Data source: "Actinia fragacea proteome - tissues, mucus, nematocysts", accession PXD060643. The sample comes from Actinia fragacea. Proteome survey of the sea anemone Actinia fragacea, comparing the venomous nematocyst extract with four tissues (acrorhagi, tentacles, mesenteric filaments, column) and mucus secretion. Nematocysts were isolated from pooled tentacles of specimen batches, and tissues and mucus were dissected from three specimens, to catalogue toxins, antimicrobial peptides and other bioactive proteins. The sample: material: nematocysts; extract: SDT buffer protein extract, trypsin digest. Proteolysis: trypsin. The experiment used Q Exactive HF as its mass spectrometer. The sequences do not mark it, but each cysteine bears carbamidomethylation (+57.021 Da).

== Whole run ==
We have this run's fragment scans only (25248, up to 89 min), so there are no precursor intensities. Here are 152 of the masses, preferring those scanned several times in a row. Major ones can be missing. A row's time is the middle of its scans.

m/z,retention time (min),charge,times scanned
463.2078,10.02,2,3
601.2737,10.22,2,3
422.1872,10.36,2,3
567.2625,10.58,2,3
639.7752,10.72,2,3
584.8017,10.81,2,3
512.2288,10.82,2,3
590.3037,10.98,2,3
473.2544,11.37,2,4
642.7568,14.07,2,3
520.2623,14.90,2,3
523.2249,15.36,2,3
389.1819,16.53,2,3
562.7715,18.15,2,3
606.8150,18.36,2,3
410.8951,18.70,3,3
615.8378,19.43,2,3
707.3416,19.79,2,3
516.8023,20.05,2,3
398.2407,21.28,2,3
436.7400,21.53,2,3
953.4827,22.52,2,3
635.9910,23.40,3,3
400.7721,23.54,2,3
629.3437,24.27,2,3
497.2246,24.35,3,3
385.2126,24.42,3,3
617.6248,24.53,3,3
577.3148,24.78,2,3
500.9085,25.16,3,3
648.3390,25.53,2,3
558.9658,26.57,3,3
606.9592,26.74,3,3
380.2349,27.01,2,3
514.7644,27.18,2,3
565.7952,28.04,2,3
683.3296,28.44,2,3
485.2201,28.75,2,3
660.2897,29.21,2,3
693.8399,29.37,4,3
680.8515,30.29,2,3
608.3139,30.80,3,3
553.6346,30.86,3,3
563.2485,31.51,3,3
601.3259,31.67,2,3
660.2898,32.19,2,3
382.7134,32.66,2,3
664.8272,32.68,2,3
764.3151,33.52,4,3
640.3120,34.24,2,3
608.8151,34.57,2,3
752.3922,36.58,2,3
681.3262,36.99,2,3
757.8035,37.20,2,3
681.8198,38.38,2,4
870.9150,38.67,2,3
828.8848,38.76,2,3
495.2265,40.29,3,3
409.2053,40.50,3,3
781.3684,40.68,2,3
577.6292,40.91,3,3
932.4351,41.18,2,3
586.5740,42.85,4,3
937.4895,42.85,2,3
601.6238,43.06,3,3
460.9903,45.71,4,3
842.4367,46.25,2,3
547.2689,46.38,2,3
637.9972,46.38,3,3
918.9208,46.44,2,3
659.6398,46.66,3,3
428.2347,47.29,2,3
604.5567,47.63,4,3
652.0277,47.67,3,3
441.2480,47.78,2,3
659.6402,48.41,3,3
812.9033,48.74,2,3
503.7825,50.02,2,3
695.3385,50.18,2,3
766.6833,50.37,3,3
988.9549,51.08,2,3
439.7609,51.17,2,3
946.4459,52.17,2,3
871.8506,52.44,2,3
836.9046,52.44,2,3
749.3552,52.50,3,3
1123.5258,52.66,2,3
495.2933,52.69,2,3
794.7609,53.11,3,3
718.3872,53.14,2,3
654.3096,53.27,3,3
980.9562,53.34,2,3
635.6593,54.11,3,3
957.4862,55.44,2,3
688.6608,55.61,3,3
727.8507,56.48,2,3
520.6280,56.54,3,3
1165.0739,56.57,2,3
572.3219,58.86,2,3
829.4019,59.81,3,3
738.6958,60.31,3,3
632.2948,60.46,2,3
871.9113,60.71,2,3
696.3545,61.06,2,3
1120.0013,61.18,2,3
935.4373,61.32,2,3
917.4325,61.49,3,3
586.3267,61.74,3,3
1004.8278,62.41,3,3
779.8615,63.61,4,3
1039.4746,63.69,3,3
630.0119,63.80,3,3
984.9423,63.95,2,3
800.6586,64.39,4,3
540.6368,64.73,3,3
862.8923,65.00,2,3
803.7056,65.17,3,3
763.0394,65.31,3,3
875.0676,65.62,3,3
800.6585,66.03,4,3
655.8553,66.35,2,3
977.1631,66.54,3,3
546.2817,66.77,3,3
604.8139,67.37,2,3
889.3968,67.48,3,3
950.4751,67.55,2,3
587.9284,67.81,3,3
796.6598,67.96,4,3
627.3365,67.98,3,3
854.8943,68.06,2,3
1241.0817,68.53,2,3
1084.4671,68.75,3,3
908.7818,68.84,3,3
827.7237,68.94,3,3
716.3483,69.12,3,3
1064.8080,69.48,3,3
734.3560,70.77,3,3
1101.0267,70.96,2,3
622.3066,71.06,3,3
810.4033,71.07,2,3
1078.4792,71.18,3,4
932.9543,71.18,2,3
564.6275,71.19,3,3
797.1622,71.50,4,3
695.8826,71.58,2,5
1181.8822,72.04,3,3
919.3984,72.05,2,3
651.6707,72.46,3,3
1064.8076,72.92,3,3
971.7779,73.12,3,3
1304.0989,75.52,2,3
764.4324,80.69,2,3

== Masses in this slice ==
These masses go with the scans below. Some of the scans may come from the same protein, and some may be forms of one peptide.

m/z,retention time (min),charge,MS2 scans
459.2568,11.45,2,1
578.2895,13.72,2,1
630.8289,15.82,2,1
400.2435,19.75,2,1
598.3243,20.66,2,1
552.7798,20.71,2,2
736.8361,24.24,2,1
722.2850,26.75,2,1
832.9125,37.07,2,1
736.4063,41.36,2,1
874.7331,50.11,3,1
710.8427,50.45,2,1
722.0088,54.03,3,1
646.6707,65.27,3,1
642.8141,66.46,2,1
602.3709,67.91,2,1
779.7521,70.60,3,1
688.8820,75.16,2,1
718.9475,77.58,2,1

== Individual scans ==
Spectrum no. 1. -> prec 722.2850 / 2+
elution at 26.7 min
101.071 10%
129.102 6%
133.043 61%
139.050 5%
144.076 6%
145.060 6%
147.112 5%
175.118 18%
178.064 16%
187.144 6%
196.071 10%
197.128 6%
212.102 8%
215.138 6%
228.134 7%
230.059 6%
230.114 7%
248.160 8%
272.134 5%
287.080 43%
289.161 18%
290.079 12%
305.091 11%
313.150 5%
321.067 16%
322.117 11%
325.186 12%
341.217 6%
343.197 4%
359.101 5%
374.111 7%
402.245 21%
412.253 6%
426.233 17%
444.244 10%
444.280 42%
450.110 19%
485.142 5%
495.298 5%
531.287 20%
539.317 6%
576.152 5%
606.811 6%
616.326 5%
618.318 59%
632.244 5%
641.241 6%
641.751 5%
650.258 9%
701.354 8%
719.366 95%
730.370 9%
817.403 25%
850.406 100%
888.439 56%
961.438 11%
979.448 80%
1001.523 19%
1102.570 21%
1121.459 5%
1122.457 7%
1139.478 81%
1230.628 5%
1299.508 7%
Labelled peaks:
850.406,y7
719.366,y6
1139.478,y9
979.448,y8
133.043,immonium C(cam)
618.318,y5
287.080,b3-H2O
402.245,y3
531.287,y4
450.110,int. CCE
175.118,y1
289.161,y2
321.067,int. CC
290.079,int. CE
961.438,y8-H2O
305.091,b3
650.258,y10++
701.354,y6-H2O
228.134,int. LN
1122.457,y9-NH3
1299.508,y10
145.060,b2
1121.459,y9-H2O
641.751,y10-NH3++
272.134,y2-NH3
576.152,b5-H2O
Hits:
1. GSCCEMTSELNR: 0.99

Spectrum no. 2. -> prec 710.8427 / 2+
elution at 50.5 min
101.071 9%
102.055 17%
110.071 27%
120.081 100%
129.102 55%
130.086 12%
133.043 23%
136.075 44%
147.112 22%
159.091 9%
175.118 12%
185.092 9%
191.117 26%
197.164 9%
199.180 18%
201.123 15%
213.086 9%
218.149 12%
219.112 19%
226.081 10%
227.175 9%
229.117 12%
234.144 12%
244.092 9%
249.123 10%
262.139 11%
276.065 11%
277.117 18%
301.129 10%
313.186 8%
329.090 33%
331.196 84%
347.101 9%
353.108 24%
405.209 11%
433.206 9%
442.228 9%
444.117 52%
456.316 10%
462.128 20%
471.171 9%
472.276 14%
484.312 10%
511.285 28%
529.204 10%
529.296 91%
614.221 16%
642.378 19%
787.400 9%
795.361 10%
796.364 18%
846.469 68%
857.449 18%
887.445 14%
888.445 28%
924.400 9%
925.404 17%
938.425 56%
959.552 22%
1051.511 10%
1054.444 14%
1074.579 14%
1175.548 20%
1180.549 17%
Labelled peaks:
120.081,immonium F
529.296,y5
331.196,y3
846.469,y8
129.102,y1-H2O
444.117,b4-H2O
329.090,b3-H2O
511.285,y5-H2O
133.043,immonium C(cam)
147.112,y1
959.552,y9
462.128,b4
642.378,y6
102.055,a1
614.221,b6-H2O
201.123,int. DI-CO
1074.579,y10
130.086,y1-NH3
229.117,int. DI
234.144,y2
276.065,int. CD
347.101,b3
185.092,int. PS
433.206,int. DIGF
313.186,y3-H2O
Hits:
1. EGCDIGFIPTPSK: 0.99

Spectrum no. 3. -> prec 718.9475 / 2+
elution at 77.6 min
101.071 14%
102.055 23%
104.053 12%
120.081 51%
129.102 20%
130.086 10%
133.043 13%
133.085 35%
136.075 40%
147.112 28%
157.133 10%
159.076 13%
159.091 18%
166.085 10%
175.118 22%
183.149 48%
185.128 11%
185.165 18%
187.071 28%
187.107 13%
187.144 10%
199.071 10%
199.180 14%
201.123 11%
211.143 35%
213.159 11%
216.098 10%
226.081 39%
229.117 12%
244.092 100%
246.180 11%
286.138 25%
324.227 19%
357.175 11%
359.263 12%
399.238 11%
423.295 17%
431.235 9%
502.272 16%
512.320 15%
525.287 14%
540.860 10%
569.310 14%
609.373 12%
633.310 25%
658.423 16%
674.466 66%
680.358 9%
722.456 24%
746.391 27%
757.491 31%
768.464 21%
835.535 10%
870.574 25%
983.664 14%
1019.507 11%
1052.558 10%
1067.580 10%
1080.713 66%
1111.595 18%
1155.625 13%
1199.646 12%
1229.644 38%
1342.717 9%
Labelled peaks:
244.092,b2
1080.713,y9
226.081,b2-H2O
757.491,y6
147.112,y1
870.574,y7
722.456,int. PLIVWL
102.055,a1
129.102,y1-H2O
324.227,int. LPL
159.091,immonium W
423.295,int. PLIV
658.423,y5
512.320,int. LIVW
983.664,y8
609.373,int. PLIVW
359.263,y3
246.180,y2
399.238,int. IVW
357.175,b3
130.086,y1-NH3
216.098,a2
540.860,y9++
Hits:
1. ENLPLIVWLIVK: 0.99

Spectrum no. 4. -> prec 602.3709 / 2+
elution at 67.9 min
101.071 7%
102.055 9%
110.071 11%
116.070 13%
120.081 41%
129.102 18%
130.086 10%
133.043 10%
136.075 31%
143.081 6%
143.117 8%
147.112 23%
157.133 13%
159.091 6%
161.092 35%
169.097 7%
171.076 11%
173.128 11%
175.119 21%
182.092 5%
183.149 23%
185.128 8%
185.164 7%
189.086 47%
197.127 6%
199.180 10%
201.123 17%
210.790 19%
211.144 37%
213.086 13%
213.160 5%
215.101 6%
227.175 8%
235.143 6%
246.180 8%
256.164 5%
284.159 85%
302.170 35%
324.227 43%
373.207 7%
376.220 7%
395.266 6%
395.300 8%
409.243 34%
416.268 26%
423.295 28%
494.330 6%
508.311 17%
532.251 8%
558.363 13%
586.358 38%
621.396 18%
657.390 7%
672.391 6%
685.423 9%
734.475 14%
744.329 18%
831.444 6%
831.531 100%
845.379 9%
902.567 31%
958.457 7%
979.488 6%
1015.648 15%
Labelled peaks:
831.531,y7
284.159,b3-H2O
189.086,b2
324.227,int. PLL
586.358,int. PLLVY
211.144,int. PL
161.092,a2
302.170,b3
409.243,y3
136.075,immonium Y
902.567,y8
423.295,int. PLLV
416.268,y7++
183.149,int. PL-CO
147.112,y1
621.396,y5
129.102,y1-H2O
201.123,int. SL
508.311,y4
1015.648,y9
734.475,y6
157.133,int. LA-CO
171.076,b2-H2O
173.128,int. SL-CO
130.086,y1-NH3
199.180,int. LL-CO
685.423,int. PLLVYV
227.175,int. LL
185.128,int. LA
246.180,y2
373.207,b4
376.220,int. LVY
169.097,int. AP
185.164,int. LV-CO
395.266,int. LAPL
213.160,int. LV
Hits:
1. TSLAPLLVYVK: 0.99

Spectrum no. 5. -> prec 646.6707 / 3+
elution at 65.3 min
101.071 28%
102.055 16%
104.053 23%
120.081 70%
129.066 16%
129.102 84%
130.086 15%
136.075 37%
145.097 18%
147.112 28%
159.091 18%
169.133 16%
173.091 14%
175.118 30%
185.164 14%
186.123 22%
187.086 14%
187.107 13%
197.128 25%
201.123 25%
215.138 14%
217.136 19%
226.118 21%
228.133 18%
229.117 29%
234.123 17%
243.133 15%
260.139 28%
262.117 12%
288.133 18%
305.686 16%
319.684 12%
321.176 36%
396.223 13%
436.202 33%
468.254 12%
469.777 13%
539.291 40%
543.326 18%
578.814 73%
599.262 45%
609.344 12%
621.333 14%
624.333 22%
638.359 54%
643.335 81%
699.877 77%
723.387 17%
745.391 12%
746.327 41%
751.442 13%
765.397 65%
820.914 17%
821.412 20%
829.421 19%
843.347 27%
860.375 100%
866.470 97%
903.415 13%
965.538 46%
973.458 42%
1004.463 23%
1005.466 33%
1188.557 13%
Labelled peaks:
860.375,y7
866.470,b8
129.102,y1-H2O
120.081,immonium F
638.359,b6
965.538,b9
599.262,y5
973.458,y8
746.327,y6
539.291,b5
136.075,immonium Y
321.176,y3
436.202,y4
229.117,int. LD
147.112,y1
101.071,immonium Q
843.347,y7-NH3
201.123,int. LD-CO
624.333,int. PQAVLD
226.118,b2-NH3
228.133,int. LN
234.123,int. NF-CO
130.086,y1-NH3
621.333,b6-NH3
396.223,int. PQAV
751.442,b7
319.684,b6++
262.117,int. NF
468.254,b4
Hits:
1. KNPQAVLDVLNFYDSSK: 0.99

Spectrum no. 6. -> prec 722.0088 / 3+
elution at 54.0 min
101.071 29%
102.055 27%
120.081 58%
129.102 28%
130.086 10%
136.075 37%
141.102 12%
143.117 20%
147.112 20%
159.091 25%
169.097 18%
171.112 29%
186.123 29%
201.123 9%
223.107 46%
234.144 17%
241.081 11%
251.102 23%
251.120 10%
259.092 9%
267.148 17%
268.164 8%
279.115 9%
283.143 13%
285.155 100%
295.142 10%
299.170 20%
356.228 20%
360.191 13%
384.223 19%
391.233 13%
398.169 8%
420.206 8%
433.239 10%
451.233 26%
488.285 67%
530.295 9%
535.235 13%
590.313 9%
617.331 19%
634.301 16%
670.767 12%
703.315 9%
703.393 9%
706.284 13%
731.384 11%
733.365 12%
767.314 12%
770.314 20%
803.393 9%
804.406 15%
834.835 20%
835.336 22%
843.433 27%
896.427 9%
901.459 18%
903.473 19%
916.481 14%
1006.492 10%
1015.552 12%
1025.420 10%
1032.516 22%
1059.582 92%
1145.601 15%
Labelled peaks:
120.081,immonium F
223.107,a2
136.075,immonium Y
101.071,immonium Q
129.102,y1-H2O
843.433,y7
102.055,immonium E
251.102,b2
147.112,y1
1006.492,y8
130.086,y1-NH3
398.169,b3
Hits:
1. SYFYGQQGNLYPHSFEVK: 0.75

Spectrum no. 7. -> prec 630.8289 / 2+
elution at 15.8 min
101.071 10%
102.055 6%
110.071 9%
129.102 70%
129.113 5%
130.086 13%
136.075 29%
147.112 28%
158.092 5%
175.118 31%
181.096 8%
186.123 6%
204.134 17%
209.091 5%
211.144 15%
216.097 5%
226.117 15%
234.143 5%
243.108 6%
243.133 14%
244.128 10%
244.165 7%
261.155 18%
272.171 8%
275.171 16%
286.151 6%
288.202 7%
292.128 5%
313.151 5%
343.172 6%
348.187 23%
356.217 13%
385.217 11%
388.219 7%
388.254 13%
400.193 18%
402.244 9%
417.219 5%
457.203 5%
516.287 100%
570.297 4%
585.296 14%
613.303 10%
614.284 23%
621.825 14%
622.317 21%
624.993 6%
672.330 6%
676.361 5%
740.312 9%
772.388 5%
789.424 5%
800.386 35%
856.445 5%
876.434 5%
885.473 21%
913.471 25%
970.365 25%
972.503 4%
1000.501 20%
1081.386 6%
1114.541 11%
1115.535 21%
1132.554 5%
Labelled peaks:
129.102,y1-H2O
800.386,b7
147.112,y1
913.471,b8
348.187,y3
622.317,p-NH3++
885.473,a8
1000.501,b9
261.155,y2
621.825,p-H2O++
585.296,b5
130.086,y1-NH3
1114.541,b10
385.217,b3
244.128,y2-NH3
101.071,immonium Q
672.330,b6
102.055,immonium E
676.361,y6
772.388,a7
876.434,y8
129.113,a1
972.503,a9
Hits:
1. RIDAESQLSNK: 0.99

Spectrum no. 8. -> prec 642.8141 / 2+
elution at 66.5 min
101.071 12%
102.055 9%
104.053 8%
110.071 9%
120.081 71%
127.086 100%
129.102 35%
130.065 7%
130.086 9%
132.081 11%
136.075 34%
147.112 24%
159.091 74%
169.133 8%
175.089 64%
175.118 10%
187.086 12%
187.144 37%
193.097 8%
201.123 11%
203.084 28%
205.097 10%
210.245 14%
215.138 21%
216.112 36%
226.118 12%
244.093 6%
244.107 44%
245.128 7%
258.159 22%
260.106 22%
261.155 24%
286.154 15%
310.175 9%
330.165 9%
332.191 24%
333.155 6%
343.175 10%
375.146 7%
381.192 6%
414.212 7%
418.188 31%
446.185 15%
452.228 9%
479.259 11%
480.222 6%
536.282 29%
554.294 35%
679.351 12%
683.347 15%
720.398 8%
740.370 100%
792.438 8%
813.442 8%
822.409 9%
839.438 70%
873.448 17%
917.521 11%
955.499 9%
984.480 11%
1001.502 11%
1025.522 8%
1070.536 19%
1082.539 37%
Labelled peaks:
740.370,y7
159.091,immonium W
120.081,immonium F
839.438,y8
175.089,a2
244.107,int. GW
1082.539,y10
216.112,int. GW-CO
129.102,y1-H2O
418.188,a4
536.282,y5
203.084,b2
261.155,y2
147.112,y1
332.191,y3
260.106,b3
258.159,int. WV-CO
446.185,b4
683.347,y6
286.154,int. WV
479.259,y4
205.097,int. GF
343.175,int. GWV
822.409,y8-NH3
130.086,y1-NH3
104.053,immonium M
1025.522,y9
375.146,int. MGW
333.155,int. FAN
Hits:
1. AMGWVGFGFANK: 0.99

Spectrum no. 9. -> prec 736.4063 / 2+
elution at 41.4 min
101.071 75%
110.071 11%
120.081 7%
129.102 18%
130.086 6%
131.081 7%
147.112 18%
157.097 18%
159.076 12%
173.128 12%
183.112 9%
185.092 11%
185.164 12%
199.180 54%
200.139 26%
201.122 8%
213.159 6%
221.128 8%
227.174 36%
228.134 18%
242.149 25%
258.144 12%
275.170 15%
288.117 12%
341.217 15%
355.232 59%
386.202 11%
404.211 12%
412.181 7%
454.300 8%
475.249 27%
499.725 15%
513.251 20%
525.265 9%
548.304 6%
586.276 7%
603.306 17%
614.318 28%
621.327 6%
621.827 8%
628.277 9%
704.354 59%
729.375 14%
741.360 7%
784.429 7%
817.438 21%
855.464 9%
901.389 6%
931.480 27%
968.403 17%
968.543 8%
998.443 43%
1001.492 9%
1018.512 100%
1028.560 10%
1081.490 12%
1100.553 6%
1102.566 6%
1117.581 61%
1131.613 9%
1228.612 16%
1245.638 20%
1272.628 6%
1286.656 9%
Labelled peaks:
1018.512,y9
101.071,immonium Q
1117.581,y10
355.232,b3
704.354,y6
199.180,a2
227.174,b2
614.318,y11-H2O++
475.249,y4
931.480,y8
200.139,int. QV-CO
242.149,int. LQ
817.438,y7
1245.638,y11
228.134,int. QV
147.112,y1
129.102,y1-H2O
603.306,y5
1228.612,y11-NH3
275.170,y2
404.211,y3
258.144,y2-NH3
386.202,y3-H2O
1001.492,y9-NH3
454.300,b4
586.276,y5-NH3
1100.553,y10-NH3
130.086,y1-NH3
Hits:
1. LLQVSNITQAEQK: 0.99
Further peaks fit a co-eluting peptide: VIQYLAHVSGGLSK, charge 2, m/z 736.42; its peaks: b2 213.159, b3 341.217, y6 548.304, y8 784.429, y9 855.464, y10 968.543, y11 1131.613

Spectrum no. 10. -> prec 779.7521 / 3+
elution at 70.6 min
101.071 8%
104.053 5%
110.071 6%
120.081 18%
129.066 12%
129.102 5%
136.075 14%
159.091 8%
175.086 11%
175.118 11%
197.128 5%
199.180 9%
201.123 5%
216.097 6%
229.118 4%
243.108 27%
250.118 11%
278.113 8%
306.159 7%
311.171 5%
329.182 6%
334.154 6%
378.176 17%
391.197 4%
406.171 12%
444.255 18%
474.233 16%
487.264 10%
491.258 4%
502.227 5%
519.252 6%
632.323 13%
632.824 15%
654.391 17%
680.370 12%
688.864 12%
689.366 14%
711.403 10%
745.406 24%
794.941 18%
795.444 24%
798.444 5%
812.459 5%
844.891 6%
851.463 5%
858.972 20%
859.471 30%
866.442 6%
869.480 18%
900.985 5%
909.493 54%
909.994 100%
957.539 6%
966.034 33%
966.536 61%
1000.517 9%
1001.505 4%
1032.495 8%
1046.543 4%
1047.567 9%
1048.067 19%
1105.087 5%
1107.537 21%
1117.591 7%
Labelled peaks:
909.994,y17++ isotope
966.536,y18++ isotope
909.493,y17++
966.034,y18++
859.471,y16++ isotope
243.108,b3
745.406,y14++
795.444,y15++ isotope
1107.537,y11
858.972,y16++
1048.067,y19++ isotope
120.081,immonium F
794.941,y15++
378.176,a4
632.824,y12++ isotope
136.075,immonium Y
689.366,y13++ isotope
632.323,y12++
688.864,y13++
406.171,b4
129.066,b2
680.370,y6
175.118,y1
1047.567,y19++
101.071,a2
216.097,int. GAS
329.182,int. TQV
519.252,b5
311.171,int. TQV-H2O
900.985,y17-NH3++
502.227,b5-NH3
491.258,a5
391.197,int. NYL
Hits:
1. GANYLTQVLLRPGASDLTGSFR selected as M+1: 0.99

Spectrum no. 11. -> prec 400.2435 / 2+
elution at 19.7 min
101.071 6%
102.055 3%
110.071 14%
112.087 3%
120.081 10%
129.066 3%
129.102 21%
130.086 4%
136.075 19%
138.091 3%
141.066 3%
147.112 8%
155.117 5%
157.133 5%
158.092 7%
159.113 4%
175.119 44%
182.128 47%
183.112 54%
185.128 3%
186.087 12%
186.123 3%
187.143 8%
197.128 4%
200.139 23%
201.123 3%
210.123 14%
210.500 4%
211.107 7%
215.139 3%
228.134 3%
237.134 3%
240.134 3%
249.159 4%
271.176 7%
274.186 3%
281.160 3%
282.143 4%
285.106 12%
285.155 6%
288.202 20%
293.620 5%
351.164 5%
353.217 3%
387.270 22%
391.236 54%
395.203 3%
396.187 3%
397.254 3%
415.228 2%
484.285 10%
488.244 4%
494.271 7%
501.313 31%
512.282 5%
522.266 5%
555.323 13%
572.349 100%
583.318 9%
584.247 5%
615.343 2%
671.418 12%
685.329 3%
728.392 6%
Labelled peaks:
572.349,y5
391.236,p-H2O++
175.119,y1
501.313,y4
200.139,a2
387.270,y3
288.202,y2
210.123,b2-H2O
555.323,y5-NH3
186.087,int. AN
671.418,y6
484.285,y4-NH3
158.092,y1-NH3
494.271,b5-H2O
211.107,b2-NH3
271.176,a3
101.071,a1
285.155,int. VAN
512.282,b5
282.143,b3-NH3
112.087,immonium R-NH3
281.160,b3-H2O
395.203,b4-H2O
396.187,b4-NH3
228.134,b2
Hits:
1. QVANVLR: 0.99

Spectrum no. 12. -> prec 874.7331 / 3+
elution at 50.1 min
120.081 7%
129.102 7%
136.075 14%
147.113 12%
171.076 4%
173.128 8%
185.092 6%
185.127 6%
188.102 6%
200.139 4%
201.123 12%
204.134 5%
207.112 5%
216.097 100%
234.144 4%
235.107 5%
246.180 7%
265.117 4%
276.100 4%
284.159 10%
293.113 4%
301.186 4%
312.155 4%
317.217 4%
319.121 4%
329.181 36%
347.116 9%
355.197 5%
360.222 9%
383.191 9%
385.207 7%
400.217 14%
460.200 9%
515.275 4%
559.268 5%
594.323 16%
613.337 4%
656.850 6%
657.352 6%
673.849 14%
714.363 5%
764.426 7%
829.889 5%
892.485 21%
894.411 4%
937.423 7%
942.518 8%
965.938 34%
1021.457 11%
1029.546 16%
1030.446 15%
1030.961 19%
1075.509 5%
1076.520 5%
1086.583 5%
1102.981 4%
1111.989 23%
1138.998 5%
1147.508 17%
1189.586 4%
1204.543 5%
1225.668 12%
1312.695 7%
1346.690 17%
Labelled peaks:
216.097,b2
329.181,b3
965.938,y19++
1111.989,y21++
892.485,y9
1147.508,y22++
594.323,y5
1029.546,y10
400.217,b4
136.075,immonium Y
147.113,y1
1225.668,y12
1021.457,y20-H2O++
284.159,int. SPV
383.191,b4-NH3
360.222,y3
129.102,y1-H2O
764.426,y7
120.081,immonium F
1312.695,y13
937.423,y18++
246.180,y2
657.352,y13++ isotope
185.092,int. SP
188.102,a2
185.127,int. IA
656.850,y13++
235.107,int. AY
207.112,int. AY-CO
1138.998,y22-NH3++
714.363,y14++
1102.981,y21-H2O++
312.155,b3-NH3
293.113,int. YE
301.186,a3
265.117,int. YE-CO
613.337,y12++
515.275,y10++
Hits:
1. TNIAYEGSEDDDSPVHGAAVSFNVK: 0.99

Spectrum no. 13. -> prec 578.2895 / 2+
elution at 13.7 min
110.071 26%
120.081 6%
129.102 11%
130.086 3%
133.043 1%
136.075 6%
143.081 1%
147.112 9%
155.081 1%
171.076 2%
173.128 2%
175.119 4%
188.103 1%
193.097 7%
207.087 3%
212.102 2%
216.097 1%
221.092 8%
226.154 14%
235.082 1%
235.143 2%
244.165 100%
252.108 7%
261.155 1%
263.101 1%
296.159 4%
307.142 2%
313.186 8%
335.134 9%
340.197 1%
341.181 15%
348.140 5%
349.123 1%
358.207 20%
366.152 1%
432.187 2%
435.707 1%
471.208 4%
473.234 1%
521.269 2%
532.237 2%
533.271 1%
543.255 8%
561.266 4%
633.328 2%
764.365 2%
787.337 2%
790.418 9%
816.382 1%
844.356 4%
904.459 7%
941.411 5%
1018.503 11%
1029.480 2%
Labelled peaks:
110.071,immonium H
1018.503,y8
790.418,y6
904.459,y7
252.108,b2
136.075,immonium Y
348.140,b3-H2O
175.119,y1
235.082,b2-NH3
366.152,b3
349.123,b3-NH3
Hits:
1. HNNPNQYLR: 0.65

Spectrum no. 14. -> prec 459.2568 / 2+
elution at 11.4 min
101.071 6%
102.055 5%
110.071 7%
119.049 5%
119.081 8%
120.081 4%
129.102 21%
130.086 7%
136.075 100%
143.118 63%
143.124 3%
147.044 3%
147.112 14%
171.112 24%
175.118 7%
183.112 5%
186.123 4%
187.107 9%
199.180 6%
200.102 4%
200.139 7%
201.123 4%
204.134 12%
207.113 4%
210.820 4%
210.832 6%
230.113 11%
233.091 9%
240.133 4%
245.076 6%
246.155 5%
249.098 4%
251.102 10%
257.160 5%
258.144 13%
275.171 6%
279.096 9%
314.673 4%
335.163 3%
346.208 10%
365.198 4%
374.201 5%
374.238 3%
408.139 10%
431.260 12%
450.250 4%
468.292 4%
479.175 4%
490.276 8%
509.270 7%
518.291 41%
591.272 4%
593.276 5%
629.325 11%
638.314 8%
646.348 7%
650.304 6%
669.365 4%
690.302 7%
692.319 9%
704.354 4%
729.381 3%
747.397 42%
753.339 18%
Labelled peaks:
143.118,a2
747.397,y8
518.291,y6
171.112,b2
129.102,y1-H2O
147.112,y1
204.134,y2
431.260,y5
629.325,y7-NH3
187.107,y2-NH3
646.348,y7
130.086,y1-NH3
101.071,immonium Q
374.201,y8++
450.250,p-H2O++
365.198,y8-H2O++
186.123,y2-H2O
314.673,y7-H2O++
374.238,y4
729.381,y8-H2O
Hits:
1. AVTQSGGLGK: 0.99

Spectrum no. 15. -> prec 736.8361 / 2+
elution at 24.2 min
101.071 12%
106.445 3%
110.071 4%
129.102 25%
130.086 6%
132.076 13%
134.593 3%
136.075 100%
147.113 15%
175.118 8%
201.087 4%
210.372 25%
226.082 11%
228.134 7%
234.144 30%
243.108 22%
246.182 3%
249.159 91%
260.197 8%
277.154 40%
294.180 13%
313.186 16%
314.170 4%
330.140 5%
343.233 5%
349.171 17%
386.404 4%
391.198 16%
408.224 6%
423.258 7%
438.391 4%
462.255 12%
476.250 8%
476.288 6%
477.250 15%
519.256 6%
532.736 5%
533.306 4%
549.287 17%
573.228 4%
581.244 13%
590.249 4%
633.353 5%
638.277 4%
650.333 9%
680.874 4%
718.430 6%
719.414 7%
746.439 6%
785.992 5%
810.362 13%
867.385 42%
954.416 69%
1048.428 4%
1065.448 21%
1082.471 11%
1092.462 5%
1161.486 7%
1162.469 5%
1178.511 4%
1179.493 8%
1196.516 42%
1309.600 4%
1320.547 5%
Labelled peaks:
136.075,immonium Y
249.159,a2
954.416,y9
1196.516,y11
867.385,y8
277.154,b2
234.144,y2
129.102,y1-H2O
243.108,int. NQ
1065.448,y10-NH3
349.171,y3
549.287,y5
391.198,b3
147.113,y1
810.362,y7
101.071,immonium Q
462.255,y4
1082.471,y10
650.333,y6
1179.493,y11-NH3
228.134,int. LN
130.086,y1-NH3
519.256,b4
532.736,y10-H2O++
330.140,int. NQS
1178.511,y11-H2O
1309.600,y12
590.249,y11-NH3++
Hits:
1. YLNQSGCTSLDSK: 0.99

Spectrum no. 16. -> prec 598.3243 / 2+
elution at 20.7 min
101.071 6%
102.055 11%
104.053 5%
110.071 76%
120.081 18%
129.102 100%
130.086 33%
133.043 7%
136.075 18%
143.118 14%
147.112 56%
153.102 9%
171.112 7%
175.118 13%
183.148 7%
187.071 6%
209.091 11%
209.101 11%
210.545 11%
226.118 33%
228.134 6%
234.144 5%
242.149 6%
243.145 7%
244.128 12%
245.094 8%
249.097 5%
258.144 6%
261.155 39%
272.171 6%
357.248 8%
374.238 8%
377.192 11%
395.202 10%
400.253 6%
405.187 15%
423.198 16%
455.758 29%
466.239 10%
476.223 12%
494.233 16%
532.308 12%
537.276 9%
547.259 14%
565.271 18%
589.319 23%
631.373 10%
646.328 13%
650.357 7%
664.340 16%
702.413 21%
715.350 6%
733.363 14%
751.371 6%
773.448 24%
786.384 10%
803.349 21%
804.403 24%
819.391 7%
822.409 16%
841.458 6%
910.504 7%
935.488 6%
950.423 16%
Labelled peaks:
129.102,y1-H2O
110.071,immonium H
147.112,y1
261.155,y2
130.086,y1-NH3
455.758,y9++
773.448,y8
804.403,b9-H2O
589.319,p-H2O++
702.413,y7
565.271,b6
494.233,b5
664.340,b7
423.198,b4
822.409,b9
405.187,b4-H2O
143.118,int. AV-CO
733.363,b8-H2O
547.259,b6-H2O
646.328,b7-H2O
244.128,y2-NH3
532.308,y5
476.223,b5-H2O
209.101,int. HA
102.055,a1
395.202,a4
466.239,a5
631.373,y6
537.276,a6
374.238,y3
910.504,y9
243.145,y2-H2O
171.112,int. AV
935.488,b10
187.071,b2
242.149,int. AAV
258.144,a3
228.134,int. LN
751.371,b8
Hits:
1. EGVHAAVSALNK: 0.99

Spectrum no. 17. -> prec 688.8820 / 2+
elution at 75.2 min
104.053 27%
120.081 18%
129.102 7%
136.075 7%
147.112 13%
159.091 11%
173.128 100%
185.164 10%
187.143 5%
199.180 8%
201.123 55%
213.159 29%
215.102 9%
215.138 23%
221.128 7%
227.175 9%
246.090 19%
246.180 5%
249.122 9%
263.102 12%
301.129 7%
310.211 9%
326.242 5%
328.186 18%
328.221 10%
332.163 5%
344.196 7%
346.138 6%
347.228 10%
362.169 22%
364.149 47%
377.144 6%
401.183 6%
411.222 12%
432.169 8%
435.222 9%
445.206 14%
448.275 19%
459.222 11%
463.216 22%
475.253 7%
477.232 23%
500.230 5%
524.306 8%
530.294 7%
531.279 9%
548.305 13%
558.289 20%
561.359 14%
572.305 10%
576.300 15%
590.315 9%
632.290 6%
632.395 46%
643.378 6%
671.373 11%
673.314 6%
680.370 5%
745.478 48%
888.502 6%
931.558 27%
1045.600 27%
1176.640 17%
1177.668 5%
Labelled peaks:
173.128,a2
201.123,b2
745.478,y7
632.395,y6
104.053,immonium M
1045.600,y9
931.558,y8
215.138,int. LT
246.090,int. MN
448.275,y4
1176.640,y10
561.359,y5
147.112,y1
159.091,immonium W
347.228,y3
432.169,int. MNW
129.102,y1-H2O
301.129,int. NW
632.290,b5
680.370,p-NH3++
246.180,y2
332.163,b3
187.143,int. LT-CO
Hits:
1. SLMNWIALTTVK: 0.99

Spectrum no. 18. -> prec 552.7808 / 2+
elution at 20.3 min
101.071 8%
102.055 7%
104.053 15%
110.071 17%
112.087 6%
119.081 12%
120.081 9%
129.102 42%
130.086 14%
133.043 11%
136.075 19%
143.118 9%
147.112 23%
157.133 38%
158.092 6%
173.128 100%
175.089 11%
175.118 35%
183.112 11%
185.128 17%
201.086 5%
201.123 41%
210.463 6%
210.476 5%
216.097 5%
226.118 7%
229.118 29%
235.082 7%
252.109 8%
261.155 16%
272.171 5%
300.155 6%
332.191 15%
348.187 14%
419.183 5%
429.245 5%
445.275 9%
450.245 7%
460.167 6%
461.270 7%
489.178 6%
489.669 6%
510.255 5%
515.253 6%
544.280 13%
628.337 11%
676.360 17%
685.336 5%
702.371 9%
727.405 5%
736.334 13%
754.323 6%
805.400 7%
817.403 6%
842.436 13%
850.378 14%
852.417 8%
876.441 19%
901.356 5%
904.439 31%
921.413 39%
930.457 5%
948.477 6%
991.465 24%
Compared with scan 7, this peptide measures about 156.10 Da lighter. Shared peaks include that scan's y1, y2, y3, y6 and y8. Moved by the same mass: scan 7's b3 to 229.118 (b2 here).
Labelled peaks:
129.102,y1-H2O
201.123,a2
229.118,b2
991.465,y9
147.112,y1
876.441,y8
676.360,y6
261.155,y2
348.187,y3
130.086,y1-NH3
101.071,immonium Q
805.400,y7
461.270,y4
102.055,immonium E
300.155,b3
Hits:
1. IDAESQLSNK: 0.99

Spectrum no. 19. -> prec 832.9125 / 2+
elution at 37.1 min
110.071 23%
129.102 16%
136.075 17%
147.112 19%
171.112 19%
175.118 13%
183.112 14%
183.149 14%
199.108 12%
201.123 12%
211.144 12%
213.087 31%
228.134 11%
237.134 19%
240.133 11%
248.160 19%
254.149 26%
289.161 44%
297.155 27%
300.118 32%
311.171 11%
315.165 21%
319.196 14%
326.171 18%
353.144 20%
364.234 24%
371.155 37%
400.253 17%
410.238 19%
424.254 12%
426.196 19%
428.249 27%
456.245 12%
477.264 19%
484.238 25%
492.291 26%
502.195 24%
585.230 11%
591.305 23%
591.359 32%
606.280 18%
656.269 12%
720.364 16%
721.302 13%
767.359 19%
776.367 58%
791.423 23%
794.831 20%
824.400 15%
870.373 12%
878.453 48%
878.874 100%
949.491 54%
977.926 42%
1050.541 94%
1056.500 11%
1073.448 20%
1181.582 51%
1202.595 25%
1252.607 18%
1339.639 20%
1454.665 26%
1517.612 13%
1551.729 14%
Labelled peaks:
1050.541,y11
776.367,y16++
949.491,y10
1181.582,y12
878.453,y9
371.155,int. PDSA
300.118,int. PDS
297.155,int. SIN-H2O
1454.665,y15
484.238,b5
502.195,int. PDSAM
591.305,y6
791.423,y8
315.165,int. SIN
1339.639,y14
767.359,y16-H2O++
147.112,y1
248.160,y2
477.264,y5
326.171,b3
1252.607,y13
129.102,y1-H2O
824.400,p-NH3++
183.149,a2
319.196,y3
1551.729,y16
211.144,b2
456.245,a5
1056.500,b11-H2O
Hits:
1. IPDSAMTASSINSAATK: 0.99

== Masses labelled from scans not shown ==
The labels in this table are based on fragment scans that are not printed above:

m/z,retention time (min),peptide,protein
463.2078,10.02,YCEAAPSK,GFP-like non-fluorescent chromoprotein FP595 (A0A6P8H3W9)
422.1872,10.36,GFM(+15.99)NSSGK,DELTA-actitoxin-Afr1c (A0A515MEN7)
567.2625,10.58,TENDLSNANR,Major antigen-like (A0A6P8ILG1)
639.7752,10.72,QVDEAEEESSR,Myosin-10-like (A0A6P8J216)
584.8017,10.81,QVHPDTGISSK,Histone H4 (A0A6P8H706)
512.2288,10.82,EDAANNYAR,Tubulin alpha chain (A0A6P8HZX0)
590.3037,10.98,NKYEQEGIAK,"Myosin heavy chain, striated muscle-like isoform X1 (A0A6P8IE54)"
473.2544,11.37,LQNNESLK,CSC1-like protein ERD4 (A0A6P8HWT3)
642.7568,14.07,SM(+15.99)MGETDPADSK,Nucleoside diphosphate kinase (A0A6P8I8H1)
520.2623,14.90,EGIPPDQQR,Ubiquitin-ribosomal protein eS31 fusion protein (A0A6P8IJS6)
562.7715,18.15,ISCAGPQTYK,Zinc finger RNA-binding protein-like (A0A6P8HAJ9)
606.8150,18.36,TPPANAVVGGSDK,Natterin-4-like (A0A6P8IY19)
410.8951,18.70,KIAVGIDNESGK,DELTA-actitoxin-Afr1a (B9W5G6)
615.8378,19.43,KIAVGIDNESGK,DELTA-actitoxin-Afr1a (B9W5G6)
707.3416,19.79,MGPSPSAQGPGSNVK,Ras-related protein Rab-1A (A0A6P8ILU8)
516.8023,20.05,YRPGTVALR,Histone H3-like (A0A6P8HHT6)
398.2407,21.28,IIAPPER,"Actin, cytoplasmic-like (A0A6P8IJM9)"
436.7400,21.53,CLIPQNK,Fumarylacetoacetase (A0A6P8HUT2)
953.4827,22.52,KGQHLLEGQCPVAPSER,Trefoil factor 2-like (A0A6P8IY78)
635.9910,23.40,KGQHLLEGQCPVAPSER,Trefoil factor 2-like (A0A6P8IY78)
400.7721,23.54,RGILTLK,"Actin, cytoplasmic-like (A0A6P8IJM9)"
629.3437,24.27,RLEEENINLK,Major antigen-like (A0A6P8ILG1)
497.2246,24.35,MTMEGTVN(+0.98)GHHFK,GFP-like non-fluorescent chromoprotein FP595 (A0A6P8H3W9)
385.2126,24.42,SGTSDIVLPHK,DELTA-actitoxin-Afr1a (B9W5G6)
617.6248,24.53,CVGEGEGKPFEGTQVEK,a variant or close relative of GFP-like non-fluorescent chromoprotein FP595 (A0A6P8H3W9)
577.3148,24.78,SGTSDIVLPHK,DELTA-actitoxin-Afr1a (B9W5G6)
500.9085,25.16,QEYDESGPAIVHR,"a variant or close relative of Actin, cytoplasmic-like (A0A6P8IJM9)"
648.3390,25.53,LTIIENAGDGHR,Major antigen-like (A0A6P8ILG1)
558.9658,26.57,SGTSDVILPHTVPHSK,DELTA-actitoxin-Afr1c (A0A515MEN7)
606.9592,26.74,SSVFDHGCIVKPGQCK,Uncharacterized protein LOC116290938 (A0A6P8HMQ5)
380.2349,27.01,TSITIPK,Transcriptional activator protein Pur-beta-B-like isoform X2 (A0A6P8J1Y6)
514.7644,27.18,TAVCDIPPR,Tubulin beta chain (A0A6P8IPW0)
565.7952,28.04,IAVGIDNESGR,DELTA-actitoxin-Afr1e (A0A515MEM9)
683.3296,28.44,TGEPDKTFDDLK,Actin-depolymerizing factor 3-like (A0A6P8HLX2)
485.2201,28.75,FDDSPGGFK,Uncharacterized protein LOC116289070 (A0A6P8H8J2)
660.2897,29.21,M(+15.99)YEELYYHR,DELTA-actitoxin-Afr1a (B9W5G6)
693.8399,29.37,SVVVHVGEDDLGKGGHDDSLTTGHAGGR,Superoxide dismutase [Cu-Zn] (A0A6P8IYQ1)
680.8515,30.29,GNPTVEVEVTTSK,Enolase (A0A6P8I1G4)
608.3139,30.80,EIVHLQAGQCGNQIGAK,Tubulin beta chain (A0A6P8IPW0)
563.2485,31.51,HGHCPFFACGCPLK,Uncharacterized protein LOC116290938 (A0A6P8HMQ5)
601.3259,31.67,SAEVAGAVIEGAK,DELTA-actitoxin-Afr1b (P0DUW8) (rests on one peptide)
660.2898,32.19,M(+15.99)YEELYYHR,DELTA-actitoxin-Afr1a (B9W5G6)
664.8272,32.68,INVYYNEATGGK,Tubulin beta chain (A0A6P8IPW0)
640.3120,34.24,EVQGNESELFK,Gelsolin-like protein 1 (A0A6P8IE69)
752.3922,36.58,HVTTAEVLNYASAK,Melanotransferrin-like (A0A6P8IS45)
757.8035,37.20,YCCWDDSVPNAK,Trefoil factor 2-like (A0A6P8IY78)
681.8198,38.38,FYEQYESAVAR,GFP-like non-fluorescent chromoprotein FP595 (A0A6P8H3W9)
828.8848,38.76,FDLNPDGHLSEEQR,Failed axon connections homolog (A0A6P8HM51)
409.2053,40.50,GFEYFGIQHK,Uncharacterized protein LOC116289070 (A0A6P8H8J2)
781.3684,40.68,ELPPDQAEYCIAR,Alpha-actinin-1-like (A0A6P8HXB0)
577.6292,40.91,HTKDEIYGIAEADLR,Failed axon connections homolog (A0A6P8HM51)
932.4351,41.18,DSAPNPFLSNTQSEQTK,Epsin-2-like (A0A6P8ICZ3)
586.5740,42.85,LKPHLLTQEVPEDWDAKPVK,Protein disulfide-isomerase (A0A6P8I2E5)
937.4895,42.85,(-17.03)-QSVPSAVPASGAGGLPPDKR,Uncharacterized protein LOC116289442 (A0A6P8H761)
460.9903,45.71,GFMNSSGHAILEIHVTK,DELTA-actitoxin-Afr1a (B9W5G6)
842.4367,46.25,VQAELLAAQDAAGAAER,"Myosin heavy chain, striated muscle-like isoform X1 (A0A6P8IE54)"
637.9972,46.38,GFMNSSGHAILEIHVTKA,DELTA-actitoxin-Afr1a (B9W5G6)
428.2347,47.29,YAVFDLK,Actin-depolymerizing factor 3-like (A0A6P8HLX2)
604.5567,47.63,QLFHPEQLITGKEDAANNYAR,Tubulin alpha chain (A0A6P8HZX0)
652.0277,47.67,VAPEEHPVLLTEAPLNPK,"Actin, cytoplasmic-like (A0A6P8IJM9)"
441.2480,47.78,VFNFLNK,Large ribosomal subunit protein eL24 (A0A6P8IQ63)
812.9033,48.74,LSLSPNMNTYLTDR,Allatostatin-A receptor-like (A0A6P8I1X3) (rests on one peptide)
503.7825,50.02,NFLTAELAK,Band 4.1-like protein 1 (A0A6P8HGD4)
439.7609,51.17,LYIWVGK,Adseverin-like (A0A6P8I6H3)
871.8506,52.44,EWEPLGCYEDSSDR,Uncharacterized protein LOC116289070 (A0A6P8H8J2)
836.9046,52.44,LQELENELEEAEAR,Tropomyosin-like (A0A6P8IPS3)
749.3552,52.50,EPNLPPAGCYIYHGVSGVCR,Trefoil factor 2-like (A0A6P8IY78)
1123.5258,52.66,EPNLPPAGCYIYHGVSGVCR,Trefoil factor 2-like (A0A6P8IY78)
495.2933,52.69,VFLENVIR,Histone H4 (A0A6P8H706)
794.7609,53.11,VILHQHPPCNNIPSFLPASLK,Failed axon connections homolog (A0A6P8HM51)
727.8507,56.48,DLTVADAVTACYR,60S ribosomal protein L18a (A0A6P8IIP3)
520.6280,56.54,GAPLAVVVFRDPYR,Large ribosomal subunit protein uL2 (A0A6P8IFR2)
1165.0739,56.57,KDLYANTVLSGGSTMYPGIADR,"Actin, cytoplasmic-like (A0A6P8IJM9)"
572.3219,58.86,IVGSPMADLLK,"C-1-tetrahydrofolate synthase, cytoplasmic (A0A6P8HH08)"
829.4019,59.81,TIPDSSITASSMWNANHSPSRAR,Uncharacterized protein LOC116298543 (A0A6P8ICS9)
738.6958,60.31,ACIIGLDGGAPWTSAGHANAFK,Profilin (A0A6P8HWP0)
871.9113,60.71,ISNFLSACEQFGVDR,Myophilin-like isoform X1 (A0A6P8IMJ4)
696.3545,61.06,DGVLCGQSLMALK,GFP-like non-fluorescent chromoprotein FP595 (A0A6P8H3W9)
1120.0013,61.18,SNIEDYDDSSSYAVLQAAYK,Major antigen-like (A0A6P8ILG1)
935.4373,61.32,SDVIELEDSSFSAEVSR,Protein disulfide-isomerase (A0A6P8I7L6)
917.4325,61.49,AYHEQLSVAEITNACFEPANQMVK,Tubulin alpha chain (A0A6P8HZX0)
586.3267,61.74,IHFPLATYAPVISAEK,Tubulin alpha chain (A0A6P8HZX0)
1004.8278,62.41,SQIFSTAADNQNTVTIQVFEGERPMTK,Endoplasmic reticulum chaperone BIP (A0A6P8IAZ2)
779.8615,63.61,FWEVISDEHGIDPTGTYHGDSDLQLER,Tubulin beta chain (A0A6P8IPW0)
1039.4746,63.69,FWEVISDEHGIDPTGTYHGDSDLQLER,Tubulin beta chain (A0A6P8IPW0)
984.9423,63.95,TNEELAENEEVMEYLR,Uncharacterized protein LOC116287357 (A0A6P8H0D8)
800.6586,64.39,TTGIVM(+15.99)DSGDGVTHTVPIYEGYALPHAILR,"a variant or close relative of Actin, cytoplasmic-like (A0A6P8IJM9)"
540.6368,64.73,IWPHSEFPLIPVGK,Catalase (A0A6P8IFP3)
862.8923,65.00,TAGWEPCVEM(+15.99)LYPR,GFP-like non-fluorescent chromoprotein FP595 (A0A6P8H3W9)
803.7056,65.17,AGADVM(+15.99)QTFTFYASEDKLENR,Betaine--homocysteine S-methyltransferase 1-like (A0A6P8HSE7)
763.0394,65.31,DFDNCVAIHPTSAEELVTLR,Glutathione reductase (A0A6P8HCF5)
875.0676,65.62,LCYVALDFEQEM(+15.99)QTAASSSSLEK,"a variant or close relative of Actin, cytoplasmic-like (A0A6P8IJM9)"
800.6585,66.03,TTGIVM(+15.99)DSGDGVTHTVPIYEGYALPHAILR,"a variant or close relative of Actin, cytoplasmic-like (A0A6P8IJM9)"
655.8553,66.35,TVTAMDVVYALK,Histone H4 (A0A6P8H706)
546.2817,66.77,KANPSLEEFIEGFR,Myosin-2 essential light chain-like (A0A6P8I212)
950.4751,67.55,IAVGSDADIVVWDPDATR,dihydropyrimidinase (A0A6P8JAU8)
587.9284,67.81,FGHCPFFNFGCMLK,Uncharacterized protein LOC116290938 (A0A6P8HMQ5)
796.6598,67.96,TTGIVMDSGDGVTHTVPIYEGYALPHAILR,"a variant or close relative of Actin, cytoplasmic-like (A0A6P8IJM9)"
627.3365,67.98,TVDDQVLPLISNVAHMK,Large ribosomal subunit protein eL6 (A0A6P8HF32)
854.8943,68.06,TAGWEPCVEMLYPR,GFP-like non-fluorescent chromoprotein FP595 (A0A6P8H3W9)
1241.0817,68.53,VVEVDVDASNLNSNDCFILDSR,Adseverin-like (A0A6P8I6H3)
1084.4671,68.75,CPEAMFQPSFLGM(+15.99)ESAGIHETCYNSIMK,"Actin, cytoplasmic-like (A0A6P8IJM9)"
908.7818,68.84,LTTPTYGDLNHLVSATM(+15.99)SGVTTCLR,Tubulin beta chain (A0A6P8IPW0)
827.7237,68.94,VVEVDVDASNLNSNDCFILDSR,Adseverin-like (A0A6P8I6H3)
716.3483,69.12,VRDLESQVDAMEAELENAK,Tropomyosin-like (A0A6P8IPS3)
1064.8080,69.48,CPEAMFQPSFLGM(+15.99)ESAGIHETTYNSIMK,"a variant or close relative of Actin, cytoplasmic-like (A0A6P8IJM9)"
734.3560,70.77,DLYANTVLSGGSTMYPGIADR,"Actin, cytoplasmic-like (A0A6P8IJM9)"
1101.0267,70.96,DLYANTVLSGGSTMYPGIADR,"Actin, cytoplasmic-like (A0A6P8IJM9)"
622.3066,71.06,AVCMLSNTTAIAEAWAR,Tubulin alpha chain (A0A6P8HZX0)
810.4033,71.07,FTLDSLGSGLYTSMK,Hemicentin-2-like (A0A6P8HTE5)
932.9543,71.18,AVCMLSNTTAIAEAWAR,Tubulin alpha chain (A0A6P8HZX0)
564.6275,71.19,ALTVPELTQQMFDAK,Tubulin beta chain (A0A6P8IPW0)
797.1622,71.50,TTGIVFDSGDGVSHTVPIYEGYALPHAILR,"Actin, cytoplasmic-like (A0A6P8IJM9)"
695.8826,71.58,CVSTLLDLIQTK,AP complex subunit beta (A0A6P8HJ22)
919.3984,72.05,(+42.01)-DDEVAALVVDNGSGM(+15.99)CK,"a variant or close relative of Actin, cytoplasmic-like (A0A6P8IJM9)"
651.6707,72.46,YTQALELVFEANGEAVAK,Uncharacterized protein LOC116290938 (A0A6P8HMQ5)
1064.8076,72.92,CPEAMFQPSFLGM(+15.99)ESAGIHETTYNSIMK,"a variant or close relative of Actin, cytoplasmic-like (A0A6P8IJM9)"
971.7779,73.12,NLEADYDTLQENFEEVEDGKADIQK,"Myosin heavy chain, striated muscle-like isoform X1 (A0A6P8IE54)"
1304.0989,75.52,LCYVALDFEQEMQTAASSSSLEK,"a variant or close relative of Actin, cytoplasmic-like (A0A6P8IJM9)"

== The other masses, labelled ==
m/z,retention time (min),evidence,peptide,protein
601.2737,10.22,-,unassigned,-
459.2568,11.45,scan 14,AVTQSGGLGK,dCMP deaminase (A0A6P8H1R2)
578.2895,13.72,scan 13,HNNPNQYLR (uncertain),"Venom prothrombin activator oscutarin-C non-catalytic subunit-like isoform X1 (A0A6P8IHY9), if the peptide is right"
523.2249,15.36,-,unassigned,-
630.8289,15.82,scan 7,RIDAESQLSNK,Growth factor receptor-bound protein 2-like (A0A6P8HEP0)
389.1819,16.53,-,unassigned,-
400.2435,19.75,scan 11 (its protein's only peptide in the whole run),QVANVLR,Apoptosis regulator BAX-like (A0A6P8H834) (rests on one peptide)
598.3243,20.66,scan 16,EGVHAAVSALNK,dCMP deaminase (A0A6P8H1R2)
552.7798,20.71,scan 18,IDAESQLSNK,Growth factor receptor-bound protein 2-like (A0A6P8HEP0)
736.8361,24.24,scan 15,YLNQSGCTSLDSK,Unconventional myosin-Ia-like isoform X1 (A0A6P8IHZ6)
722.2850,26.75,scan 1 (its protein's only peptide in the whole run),GSCCEMTSELNR,MAM and LDL-receptor class A domain-containing protein 1-like (A0A6P8HVR9) (rests on one peptide)
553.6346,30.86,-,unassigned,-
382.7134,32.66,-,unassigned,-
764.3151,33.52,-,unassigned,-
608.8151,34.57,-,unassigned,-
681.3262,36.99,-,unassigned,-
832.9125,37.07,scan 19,IPDSAMTASSINSAATK,Venom prothrombin activator oscutarin-C non-catalytic subunit-like isoform X1 (A0A6P8IHY9)
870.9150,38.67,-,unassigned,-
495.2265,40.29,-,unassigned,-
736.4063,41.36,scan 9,LLQVSNITQAEQK,non-specific serine/threonine protein kinase (A0A6P8HDN0)
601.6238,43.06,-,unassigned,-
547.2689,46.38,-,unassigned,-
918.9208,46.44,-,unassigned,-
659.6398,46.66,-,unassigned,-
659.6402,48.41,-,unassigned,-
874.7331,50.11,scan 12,TNIAYEGSEDDDSPVHGAAVSFNVK,Voltage-dependent L-type calcium channel subunit beta-1-like isoform X1 (A0A6P8I842)
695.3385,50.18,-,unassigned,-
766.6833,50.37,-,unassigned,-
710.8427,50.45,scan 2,EGCDIGFIPTPSK,Voltage-dependent L-type calcium channel subunit beta-1-like isoform X1 (A0A6P8I842)
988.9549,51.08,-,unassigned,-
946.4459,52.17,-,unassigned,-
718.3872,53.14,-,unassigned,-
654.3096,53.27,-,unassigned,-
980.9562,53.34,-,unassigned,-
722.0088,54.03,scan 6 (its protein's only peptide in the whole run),SYFYGQQGNLYPHSFEVK (uncertain),"Protein CLP1 homolog (A0A6P8ISY1), if the peptide is right (rests on one peptide)"
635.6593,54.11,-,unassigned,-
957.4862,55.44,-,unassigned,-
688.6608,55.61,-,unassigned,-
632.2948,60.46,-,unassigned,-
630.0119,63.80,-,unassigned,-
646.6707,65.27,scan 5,KNPQAVLDVLNFYDSSK,non-specific serine/threonine protein kinase (A0A6P8HDN0)
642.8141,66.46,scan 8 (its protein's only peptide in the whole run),AMGWVGFGFANK,MOXD1 homolog 2-like (A0A6P8HP27) (rests on one peptide)
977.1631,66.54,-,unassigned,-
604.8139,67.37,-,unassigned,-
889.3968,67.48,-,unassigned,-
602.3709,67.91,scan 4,TSLAPLLVYVK,Voltage-dependent L-type calcium channel subunit beta-1-like isoform X1 (A0A6P8I842)
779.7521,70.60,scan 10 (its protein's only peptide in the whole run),GANYLTQVLLRPGASDLTGSFR selected as M+1,Dolichol-phosphate mannosyltransferase subunit 1 (A0A6P8HYN8) (rests on one peptide)
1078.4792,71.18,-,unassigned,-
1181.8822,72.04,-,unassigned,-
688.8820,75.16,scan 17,SLMNWIALTTVK,dCMP deaminase (A0A6P8H1R2)
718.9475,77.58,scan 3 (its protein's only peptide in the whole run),ENLPLIVWLIVK,Dolichol-phosphate mannosyltransferase subunit 1 (A0A6P8HYN8) (rests on one peptide)
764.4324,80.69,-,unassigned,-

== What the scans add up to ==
- Scans 2, 4 and 12: 3 peptides of Voltage-dependent L-type calcium channel subunit beta-1-like isoform X1 (LOC116298972, A0A6P8I842, Actinia tenebrosa). These scans cover residues 100-124, 145-157 and 379-389 of its 491 residues.
- Scans 3 and 10: 2 peptides of Dolichol-phosphate mannosyltransferase subunit 1 (LOC116297413, A0A6P8HYN8, Actinia tenebrosa). These scans cover residues 17-28 and 146-167 of its 239 residues.
- Scans 5 and 9: 2 peptides of non-specific serine/threonine protein kinase (LOC116290823, A0A6P8HDN0, Actinia tenebrosa). These scans cover residues 90-119 of its 303 residues.
- Scans 7 and 18: 2 peptides of Growth factor receptor-bound protein 2-like (LOC116291199, A0A6P8HEP0, Actinia tenebrosa). These scans cover residues 67-77 of its 213 residues.
- Scans 14, 16 and 17: 3 peptides of dCMP deaminase (LOC116286849, A0A6P8H1R2, Actinia tenebrosa). These scans cover residues 89-100, 236-247 and 304-313 of its 491 residues.